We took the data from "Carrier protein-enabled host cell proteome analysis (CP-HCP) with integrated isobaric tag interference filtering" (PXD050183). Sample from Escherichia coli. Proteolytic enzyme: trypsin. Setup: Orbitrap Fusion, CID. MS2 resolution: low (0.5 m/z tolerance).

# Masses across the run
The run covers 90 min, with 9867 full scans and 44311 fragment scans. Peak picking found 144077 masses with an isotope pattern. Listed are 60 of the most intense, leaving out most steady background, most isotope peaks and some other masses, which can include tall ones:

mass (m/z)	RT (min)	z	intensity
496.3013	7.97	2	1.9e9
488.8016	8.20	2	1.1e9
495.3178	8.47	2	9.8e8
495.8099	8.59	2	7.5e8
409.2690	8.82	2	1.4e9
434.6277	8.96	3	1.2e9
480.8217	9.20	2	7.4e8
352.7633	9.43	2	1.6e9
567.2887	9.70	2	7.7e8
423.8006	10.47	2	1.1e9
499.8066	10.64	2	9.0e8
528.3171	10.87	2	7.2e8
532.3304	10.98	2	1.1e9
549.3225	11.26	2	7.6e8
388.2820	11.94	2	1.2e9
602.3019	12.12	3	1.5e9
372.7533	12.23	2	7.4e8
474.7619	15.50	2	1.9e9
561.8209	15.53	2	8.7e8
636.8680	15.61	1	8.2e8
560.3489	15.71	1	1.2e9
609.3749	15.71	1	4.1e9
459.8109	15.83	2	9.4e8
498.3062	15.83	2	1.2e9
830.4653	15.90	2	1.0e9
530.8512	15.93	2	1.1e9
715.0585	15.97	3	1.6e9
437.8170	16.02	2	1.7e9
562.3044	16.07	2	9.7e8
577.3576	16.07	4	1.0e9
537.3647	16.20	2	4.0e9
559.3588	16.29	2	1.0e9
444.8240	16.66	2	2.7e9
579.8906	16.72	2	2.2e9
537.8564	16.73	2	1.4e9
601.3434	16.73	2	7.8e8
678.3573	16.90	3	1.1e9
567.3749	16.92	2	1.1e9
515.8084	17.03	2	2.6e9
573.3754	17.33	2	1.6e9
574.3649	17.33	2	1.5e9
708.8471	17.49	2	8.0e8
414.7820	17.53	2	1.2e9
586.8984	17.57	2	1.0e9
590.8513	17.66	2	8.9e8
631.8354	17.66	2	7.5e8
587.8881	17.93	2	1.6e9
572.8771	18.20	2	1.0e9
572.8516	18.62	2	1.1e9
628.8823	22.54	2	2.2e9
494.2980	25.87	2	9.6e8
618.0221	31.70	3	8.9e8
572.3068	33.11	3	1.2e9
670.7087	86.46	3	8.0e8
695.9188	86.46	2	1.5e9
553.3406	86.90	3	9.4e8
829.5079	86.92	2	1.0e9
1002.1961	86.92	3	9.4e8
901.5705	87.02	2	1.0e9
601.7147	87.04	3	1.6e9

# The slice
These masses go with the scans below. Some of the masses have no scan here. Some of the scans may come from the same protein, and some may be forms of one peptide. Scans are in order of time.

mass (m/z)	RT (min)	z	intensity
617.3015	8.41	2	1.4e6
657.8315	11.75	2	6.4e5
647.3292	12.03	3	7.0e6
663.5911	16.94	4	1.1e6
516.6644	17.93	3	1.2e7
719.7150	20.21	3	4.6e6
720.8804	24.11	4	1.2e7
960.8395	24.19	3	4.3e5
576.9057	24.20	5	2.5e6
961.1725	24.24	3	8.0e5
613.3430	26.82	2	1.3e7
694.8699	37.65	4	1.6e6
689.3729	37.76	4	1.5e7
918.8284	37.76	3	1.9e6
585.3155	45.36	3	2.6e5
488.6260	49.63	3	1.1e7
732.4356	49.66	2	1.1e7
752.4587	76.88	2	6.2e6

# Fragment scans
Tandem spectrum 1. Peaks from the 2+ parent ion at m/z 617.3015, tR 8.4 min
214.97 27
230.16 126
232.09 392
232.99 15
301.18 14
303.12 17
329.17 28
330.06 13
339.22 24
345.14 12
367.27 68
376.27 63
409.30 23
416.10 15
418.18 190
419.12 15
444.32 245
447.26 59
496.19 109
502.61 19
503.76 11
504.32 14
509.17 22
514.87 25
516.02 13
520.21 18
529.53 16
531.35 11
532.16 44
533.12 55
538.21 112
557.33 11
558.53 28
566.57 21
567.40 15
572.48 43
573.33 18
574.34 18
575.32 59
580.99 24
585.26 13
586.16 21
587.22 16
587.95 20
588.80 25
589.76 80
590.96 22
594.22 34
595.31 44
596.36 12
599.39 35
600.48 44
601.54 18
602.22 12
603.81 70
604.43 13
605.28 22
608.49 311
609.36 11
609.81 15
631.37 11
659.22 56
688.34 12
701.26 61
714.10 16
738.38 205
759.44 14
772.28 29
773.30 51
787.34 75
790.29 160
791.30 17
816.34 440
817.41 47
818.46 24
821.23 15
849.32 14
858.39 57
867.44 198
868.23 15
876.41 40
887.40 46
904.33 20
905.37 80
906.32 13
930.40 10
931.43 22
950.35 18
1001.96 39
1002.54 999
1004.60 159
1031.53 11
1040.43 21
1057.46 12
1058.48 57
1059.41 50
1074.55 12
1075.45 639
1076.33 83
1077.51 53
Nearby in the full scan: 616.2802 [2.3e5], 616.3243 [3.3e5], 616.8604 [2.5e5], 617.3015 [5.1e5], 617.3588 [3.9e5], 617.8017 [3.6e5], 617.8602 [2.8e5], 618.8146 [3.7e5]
Peptide call: [TMT6plex]-VDQEDADGR
Confidence in the match: very strong
Peak annotations:
232.09  y2
418.18  y4
419.12  y4 iso1
444.32  b2
533.12  y5
608.49  prec-H2O^2+
701.26  b4
772.28  y7-H2O
773.30  y7-NH3
790.29  y7
791.30  y7 iso1
816.34  b5
817.41  b5 iso1
905.37  y8
906.32  y8 iso1
1002.54  b7
1059.41  b8

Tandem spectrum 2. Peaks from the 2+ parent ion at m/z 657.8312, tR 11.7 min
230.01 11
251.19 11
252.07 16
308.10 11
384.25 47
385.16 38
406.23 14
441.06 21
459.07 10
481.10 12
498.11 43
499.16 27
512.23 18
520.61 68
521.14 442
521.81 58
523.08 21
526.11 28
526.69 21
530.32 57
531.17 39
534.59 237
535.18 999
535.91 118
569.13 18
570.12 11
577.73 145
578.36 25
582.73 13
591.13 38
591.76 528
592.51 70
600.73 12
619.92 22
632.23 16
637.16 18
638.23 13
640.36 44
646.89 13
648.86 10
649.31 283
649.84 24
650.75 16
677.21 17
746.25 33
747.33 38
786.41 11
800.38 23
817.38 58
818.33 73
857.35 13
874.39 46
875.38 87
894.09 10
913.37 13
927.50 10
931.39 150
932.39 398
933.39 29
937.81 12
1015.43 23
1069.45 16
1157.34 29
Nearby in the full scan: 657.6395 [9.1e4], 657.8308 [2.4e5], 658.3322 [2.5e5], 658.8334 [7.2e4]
Peptide call: [TMT6plex]-ASAAESAGGHLD
Confidence in the match: very strong
Peak annotations:
384.25  y3
441.06  y4
498.11  y5
530.32  b4
535.18  b10^2+
591.76  b11^2+
746.25  b6
817.38  b7
874.39  b8
931.39  b9

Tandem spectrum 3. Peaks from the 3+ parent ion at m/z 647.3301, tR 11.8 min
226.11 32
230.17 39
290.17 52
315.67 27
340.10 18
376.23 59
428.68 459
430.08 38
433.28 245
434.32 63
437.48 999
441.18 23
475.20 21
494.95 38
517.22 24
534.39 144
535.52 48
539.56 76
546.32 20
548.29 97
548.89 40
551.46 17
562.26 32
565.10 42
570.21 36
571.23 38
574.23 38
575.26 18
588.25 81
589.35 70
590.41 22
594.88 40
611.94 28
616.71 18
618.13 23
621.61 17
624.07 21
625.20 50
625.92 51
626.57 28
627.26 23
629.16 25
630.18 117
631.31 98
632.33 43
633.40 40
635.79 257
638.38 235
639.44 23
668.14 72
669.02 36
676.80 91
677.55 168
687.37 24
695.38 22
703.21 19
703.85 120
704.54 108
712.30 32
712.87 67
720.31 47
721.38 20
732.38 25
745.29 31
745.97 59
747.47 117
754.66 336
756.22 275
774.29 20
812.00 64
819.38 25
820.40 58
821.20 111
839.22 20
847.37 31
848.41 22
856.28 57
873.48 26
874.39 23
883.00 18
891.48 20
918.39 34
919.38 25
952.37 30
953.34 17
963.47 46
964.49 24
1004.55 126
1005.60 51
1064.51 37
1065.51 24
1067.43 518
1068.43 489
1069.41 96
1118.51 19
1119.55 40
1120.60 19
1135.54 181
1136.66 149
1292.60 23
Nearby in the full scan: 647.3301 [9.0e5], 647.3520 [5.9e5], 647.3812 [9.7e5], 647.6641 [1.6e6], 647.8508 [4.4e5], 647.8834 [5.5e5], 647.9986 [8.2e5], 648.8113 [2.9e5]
Peptide call: ASAAESAGGHLDPQNTGK[TMT6plex]
Confidence in the match: very strong
Peak annotations:
230.17  b3
376.23  y1
430.08  b5
433.28  y2
434.32  y2 iso1
437.48  y6^2+
517.22  b6
534.39  y3 or b12^2+
570.21  b7-H2O
588.25  b7
627.26  b8-H2O
676.80  y11^2+
754.66  b16^2+
756.22  y13^2+
820.40  y14^2+
839.22  b10
873.48  y6
891.48  y16^2+
952.37  b11
953.34  b11 iso1
1067.43  b12
1292.60  b14

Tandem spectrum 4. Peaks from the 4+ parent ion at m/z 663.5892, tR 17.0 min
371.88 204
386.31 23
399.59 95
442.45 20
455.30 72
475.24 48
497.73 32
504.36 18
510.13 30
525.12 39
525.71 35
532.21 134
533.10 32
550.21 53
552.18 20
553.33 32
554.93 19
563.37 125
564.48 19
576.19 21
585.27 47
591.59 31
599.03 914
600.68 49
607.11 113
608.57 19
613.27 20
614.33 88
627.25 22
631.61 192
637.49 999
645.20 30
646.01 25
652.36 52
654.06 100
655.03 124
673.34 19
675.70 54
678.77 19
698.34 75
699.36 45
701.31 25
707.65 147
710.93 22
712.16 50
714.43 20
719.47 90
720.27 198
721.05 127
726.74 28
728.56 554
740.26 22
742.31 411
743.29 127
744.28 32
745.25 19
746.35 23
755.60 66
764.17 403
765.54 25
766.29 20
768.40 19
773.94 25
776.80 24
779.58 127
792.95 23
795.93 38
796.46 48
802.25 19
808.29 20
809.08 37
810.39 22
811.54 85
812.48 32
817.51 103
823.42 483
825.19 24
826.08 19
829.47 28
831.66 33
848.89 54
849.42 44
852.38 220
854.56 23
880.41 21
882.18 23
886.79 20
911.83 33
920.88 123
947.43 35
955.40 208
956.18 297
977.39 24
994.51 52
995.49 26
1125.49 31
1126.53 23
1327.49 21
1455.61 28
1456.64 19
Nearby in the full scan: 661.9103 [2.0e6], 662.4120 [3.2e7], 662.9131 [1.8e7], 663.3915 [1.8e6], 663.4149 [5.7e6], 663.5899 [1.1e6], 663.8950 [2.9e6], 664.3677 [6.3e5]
Peptide call: ALMVHVGGDNMSDQPK[TMT6plex]PLGGGGER
Confidence in the match: very strong
Peak annotations:
371.88  y8^2+
475.24  y5
532.21  y6
533.10  y6 iso1
563.37  b11^2+
599.03  y10^2+
607.11  b12^2+
637.49  b16^3+
645.20  y7
707.65  b18^3+
719.47  b14-H2O^2+
728.56  b14^2+
742.31  y8
743.29  y8 iso1
764.17  y13^2+
765.54  b8
776.80  b15^2+
779.58  y21^3+
823.42  y22^3+
829.47  y14^2+
852.38  a9
880.41  b9
955.40  b16^2+
994.51  b10
995.49  b10 iso1
1125.49  b11
1126.53  b11 iso1
1327.49  b13
1455.61  b14
1456.64  b14 iso1

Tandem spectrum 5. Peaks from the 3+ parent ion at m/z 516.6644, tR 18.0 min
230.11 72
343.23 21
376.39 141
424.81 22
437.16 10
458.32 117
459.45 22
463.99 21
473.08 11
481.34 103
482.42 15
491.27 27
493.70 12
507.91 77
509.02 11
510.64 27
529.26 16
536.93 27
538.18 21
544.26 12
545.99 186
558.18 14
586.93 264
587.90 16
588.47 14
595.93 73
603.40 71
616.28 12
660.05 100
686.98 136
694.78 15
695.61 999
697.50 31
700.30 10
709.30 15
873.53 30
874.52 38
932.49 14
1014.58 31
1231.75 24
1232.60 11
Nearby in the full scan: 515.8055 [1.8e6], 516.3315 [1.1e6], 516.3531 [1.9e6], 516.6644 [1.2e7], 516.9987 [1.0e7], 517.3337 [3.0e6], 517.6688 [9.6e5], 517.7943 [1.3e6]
Peptide call: [TMT6plex]-LDEIK[TMT6plex]DK[TMT6plex]
Confidence in the match: very strong
Peak annotations:
343.23  b1
376.39  y1
424.81  y3^2+
458.32  b2
459.45  b2 iso1
481.34  y4^2+
491.27  y2
510.64  prec-H2O^3+
536.93  y5-H2O^2+
545.99  y5^2+
586.93  b6^2+
603.40  y6^2+
700.30  b4

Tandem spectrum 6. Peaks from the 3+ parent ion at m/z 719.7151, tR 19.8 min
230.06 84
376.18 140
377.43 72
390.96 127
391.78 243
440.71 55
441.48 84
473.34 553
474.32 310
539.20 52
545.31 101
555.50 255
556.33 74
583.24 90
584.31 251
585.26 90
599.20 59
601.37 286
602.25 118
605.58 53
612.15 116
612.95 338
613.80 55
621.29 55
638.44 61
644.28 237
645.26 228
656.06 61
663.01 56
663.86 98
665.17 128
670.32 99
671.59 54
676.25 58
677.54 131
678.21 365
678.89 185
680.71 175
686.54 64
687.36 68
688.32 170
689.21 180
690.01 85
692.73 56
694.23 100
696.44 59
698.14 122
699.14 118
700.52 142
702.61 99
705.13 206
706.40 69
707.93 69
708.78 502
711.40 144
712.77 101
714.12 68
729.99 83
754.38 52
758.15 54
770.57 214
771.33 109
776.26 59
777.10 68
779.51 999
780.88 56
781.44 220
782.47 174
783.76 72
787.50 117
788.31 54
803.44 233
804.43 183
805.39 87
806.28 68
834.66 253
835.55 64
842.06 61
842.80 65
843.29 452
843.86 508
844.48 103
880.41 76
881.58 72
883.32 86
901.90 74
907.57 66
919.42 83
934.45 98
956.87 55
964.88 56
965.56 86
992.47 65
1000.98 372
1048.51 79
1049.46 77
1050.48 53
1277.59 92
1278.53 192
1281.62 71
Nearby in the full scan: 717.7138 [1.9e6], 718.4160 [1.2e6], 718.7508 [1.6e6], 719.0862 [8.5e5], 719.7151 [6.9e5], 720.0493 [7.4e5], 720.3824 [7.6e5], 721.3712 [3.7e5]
Peptide call: [TMT6plex]-ALMVHVGGDNMSDQPK[TMT6plex]
Confidence in the match: very strong
Peak annotations:
376.18  y1
440.71  b6^2+
473.34  y2
545.31  b3
555.50  b9^2+
584.31  y3-NH3
585.26  y3-NH3 iso1
601.37  y3
602.25  y3 iso1
644.28  b4
678.21  b11^2+
781.44  b5
803.44  y5
843.29  b14^2+
880.41  b6
934.45  y6
1048.51  y7
1277.59  y10

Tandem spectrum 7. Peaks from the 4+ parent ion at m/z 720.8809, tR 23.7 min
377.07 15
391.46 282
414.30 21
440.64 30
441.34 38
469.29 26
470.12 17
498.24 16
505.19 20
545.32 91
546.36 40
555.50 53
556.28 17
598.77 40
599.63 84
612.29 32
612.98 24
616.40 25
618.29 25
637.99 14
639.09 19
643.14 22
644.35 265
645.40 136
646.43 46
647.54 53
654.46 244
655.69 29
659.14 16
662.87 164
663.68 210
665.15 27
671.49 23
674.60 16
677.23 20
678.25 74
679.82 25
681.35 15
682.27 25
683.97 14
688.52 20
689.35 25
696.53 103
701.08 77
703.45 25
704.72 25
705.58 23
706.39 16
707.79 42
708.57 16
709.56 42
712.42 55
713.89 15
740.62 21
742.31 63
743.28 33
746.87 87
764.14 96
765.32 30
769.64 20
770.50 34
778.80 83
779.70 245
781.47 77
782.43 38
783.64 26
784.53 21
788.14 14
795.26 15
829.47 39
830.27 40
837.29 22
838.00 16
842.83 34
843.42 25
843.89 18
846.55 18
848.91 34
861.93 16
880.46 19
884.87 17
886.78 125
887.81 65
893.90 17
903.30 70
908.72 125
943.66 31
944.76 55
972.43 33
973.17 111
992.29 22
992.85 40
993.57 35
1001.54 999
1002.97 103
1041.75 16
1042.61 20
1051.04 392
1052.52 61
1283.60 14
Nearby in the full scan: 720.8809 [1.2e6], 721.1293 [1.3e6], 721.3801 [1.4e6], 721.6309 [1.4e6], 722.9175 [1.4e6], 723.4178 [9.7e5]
Against scan 4, the neutral mass is about 229.17 Da heavier. The peaks in common include scan 4's y8, y13^2+, y14^2+ and y21^3+.
Peptide call: [TMT6plex]-ALMVHVGGDNMSDQPK[TMT6plex]PLGGGGER
Confidence in the match: very strong
Peak annotations:
391.46  b5^2+
414.30  b2
469.29  b7^2+
545.32  b3
546.36  b3 iso1
644.35  b4
662.87  y11^2+
742.31  y8
743.28  y8 iso1
764.14  y13^2+
778.80  b13^2+
779.70  y21^3+
781.47  b5
782.43  b5 iso1
829.47  y14^2+
886.78  y15^2+
972.43  y17^2+

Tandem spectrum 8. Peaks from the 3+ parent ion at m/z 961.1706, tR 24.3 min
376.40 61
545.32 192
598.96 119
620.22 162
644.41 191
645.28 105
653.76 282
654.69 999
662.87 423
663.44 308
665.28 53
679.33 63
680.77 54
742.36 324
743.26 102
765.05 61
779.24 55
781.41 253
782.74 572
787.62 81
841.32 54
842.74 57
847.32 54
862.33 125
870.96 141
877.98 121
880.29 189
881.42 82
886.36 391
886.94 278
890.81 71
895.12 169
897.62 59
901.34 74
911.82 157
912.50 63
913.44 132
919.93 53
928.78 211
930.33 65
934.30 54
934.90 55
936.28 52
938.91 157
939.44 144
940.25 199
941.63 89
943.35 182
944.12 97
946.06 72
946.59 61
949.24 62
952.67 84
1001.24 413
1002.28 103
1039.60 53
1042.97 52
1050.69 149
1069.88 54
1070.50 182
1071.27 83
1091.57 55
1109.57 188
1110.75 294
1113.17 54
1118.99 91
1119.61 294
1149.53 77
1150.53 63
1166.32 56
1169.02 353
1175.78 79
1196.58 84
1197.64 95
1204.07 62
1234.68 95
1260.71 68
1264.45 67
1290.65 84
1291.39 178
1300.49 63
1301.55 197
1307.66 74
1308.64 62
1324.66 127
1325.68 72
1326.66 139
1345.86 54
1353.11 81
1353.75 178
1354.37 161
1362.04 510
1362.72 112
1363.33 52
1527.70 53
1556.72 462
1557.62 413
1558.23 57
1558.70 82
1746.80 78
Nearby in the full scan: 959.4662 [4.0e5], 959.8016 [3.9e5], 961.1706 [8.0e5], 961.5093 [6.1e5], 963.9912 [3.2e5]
Peptide call: [TMT6plex]-ALMVHVGGDNMSDQPK[TMT6plex]PLGGGGER with an M+1 precursor
Confidence in the match: weak
Competing matches: [TMT6plex]-ALMVHVGGDNMSDQ[Deamidated]PK[TMT6plex]PLGGGGER (very weak); [TMT6plex]-ALMVHVGGDN[Deamidated]MSDQPK[TMT6plex]PLGGGGER (very weak)
Peak annotations, taking the likeliest candidate:
545.32  b3
598.96  y10^2+
644.41  b4
645.28  y7
662.87  y11^2+
742.36  y8
743.26  y8 iso1
781.41  b5
886.36  y15^2+
934.90  y16-H2O^2+
1001.24  y18^2+
1050.69  y19^2+
1070.50  b16^2+
1091.57  b9-H2O
1109.57  b9
1118.99  y20^2+ or b17^2+
1169.02  y21^2+
1196.58  y10
1260.71  b21^2+
1290.65  y23^2+
1307.66  y11-NH3
1308.64  y11-NH3 iso1
1324.66  y11
1325.68  y11 iso1
1326.66  a11
1353.75  b23^2+
1556.72  b13
1557.62  b13 iso1

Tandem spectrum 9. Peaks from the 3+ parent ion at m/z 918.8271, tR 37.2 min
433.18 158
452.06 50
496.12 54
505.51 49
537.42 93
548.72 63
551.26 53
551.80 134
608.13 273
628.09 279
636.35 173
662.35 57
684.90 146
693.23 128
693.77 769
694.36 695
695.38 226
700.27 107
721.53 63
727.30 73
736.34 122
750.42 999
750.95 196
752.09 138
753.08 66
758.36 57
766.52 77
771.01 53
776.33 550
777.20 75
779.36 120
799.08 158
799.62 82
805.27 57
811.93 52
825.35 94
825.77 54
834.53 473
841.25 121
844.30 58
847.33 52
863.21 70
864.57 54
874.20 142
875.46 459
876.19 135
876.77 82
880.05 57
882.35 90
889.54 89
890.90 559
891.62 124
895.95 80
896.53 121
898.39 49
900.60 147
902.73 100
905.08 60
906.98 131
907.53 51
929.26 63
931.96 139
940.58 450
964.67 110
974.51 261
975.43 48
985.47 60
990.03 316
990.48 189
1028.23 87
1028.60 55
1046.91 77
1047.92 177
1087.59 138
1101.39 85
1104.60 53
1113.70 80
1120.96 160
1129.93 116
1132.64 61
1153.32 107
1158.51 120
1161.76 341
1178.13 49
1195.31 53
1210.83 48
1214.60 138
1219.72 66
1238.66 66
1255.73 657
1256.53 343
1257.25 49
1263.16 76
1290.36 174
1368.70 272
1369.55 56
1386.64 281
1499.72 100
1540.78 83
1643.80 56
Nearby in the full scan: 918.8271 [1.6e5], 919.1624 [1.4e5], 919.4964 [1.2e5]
Peptide call: [TMT6plex]-HEGPEGAGHLGDLPALVVNNDGK[TMT6plex]
Confidence in the match: very strong
Peak annotations:
433.18  y2
496.12  b2
551.26  b9^2+
636.35  b11^2+
662.35  y4
684.90  y11^2+ or b12-H2O^2+
693.77  b12^2+
750.42  b13^2+
758.36  y5-H2O
771.01  y13^2+
776.33  y5
777.20  y5 iso1
779.36  b5
799.08  b14^2+
825.35  b15-H2O^2+
834.53  b15^2+
875.46  y6
890.90  b16^2+
895.95  y15^2+
907.53  b7
940.58  b17^2+
974.51  y7
975.43  y7 iso1
990.03  b18^2+
1087.59  y8
1101.39  b9 or y20^2+
1129.93  y21^2+
1158.51  y9
1161.76  b21^2+
1214.60  b10
1238.66  y10-NH3
1255.73  y10
1368.70  y11
1369.55  y11 iso1
1386.64  b12
1499.72  b13
1540.78  y13

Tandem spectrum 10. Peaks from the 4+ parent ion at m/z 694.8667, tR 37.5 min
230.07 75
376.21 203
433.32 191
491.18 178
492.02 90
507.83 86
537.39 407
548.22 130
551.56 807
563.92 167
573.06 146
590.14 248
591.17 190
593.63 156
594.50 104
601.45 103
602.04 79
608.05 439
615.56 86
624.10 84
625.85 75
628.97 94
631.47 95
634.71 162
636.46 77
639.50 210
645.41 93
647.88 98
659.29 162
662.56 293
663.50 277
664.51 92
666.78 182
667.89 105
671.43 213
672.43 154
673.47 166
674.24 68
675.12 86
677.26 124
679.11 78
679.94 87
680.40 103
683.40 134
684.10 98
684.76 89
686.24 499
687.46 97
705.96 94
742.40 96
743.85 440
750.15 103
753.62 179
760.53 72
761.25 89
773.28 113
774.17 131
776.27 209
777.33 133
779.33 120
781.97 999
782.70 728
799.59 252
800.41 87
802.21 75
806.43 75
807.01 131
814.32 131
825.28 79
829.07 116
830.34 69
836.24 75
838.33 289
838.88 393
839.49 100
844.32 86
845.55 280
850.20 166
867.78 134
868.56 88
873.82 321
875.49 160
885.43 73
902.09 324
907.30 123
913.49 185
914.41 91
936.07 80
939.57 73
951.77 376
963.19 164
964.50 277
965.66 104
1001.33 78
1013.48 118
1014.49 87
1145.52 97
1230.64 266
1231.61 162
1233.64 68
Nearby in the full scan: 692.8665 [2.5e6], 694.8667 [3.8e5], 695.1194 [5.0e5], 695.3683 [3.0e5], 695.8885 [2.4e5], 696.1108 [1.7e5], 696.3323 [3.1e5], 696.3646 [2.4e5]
Peptide call: no peptide assigned

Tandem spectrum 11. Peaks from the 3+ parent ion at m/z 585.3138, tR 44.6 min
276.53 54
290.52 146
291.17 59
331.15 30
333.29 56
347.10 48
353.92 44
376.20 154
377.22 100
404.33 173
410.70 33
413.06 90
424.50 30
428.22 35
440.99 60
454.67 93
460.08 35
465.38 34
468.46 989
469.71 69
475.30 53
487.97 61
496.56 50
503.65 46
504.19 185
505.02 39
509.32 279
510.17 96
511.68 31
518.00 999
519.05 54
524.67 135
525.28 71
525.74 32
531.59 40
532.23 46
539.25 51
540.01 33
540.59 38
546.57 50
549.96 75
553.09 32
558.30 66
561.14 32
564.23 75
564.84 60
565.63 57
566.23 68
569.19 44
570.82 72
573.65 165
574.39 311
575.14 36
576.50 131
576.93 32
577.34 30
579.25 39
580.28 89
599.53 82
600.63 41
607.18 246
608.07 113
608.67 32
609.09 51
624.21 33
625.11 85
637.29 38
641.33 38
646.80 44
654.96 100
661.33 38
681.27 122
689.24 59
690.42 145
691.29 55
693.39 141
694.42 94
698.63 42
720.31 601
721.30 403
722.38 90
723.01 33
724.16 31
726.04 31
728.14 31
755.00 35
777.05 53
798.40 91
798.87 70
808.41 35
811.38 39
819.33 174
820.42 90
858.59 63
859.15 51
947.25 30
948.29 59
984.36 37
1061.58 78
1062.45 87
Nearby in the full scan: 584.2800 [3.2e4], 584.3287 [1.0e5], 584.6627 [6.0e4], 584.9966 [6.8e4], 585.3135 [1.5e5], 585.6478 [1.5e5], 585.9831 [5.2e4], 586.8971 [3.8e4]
Peptide call: [TMT6plex]-HNVINQVIDDMAR
Confidence in the match: very strong
Peak annotations:
377.22  y3
404.33  b5^2+
468.46  b6^2+
518.00  b7^2+
574.39  b8^2+
580.28  b3
607.18  y5
608.07  y5 iso1
637.29  y11^2+
693.39  b4
720.31  y6
819.33  y7
820.42  y7 iso1

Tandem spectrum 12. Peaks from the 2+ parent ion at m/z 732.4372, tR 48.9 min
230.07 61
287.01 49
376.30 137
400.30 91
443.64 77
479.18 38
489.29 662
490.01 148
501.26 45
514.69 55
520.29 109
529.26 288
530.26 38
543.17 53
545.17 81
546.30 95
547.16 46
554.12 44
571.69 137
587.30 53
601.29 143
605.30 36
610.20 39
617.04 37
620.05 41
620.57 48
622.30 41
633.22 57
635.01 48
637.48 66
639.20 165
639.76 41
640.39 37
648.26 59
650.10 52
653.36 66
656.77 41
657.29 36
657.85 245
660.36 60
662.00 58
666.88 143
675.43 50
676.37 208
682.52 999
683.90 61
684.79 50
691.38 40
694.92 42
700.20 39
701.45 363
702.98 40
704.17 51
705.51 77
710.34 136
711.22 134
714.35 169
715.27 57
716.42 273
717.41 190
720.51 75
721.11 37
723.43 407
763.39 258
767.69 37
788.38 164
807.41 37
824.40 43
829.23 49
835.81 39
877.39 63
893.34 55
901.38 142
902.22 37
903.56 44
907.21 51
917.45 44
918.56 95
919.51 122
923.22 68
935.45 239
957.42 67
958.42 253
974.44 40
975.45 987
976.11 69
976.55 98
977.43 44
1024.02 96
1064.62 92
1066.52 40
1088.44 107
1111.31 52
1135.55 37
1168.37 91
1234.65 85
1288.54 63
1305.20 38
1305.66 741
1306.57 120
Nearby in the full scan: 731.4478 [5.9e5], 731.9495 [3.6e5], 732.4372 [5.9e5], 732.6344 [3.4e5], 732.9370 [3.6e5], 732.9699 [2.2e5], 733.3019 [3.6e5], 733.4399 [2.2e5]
Peptide call: [TMT6plex]-GLEFSPDLK[TMT6plex]
Confidence in the match: very strong
Peak annotations:
376.30  y1
400.30  b2
489.29  y2
501.26  a3
529.26  b3
530.26  b3 iso1
587.30  y3-NH3
676.37  b4
701.45  y4
723.43  prec-H2O^2+
763.39  b5
788.38  y5
917.45  y6-H2O
918.56  y6-NH3
935.45  y6
957.42  b7-H2O
975.45  b7
1064.62  y7
1088.44  b8

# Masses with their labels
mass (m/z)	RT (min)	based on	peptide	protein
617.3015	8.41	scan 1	[TMT6plex]-VDQEDADGR	nfsB
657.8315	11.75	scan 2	[TMT6plex]-ASAAESAGGHLD	sodC
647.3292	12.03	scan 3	ASAAESAGGHLDPQNTGK[TMT6plex]	sodC
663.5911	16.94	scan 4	ALMVHVGGDNMSDQPK[TMT6plex]PLGGGGER	sodC
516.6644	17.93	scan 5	[TMT6plex]-LDEIK[TMT6plex]DK[TMT6plex]	sodC
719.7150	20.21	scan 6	[TMT6plex]-ALMVHVGGDNMSDQPK[TMT6plex]	sodC
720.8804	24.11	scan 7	[TMT6plex]-ALMVHVGGDNMSDQPK[TMT6plex]PLGGGGER	sodC
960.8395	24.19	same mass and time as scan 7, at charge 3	[TMT6plex]-ALMVHVGGDNMSDQPK[TMT6plex]PLGGGGER	sodC
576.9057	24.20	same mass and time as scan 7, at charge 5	[TMT6plex]-ALMVHVGGDNMSDQPK[TMT6plex]PLGGGGER	sodC
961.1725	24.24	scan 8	[TMT6plex]-ALMVHVGGDNMSDQPK[TMT6plex]PLGGGGER with an M+1 precursor (modification uncertain)	sodC
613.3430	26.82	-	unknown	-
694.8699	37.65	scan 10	unknown	-
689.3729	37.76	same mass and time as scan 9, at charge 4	[TMT6plex]-HEGPEGAGHLGDLPALVVNNDGK[TMT6plex]	sodC
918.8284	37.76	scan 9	[TMT6plex]-HEGPEGAGHLGDLPALVVNNDGK[TMT6plex]	sodC
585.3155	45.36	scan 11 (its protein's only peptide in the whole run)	[TMT6plex]-HNVINQVIDDMAR	lgoR (rests on one peptide)
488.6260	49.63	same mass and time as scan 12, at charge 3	[TMT6plex]-GLEFSPDLK[TMT6plex]	sodC
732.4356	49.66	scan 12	[TMT6plex]-GLEFSPDLK[TMT6plex]	sodC
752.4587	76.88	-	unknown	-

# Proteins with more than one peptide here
- Scans 2, 3, 4, 5, 6, 7, 8, 9 and 12: 7 peptides of Superoxide dismutase [Cu-Zn] (sodC, P0AGD2). These scans cover residues 49-57, 83-123 and 136-166 of its 173 residues.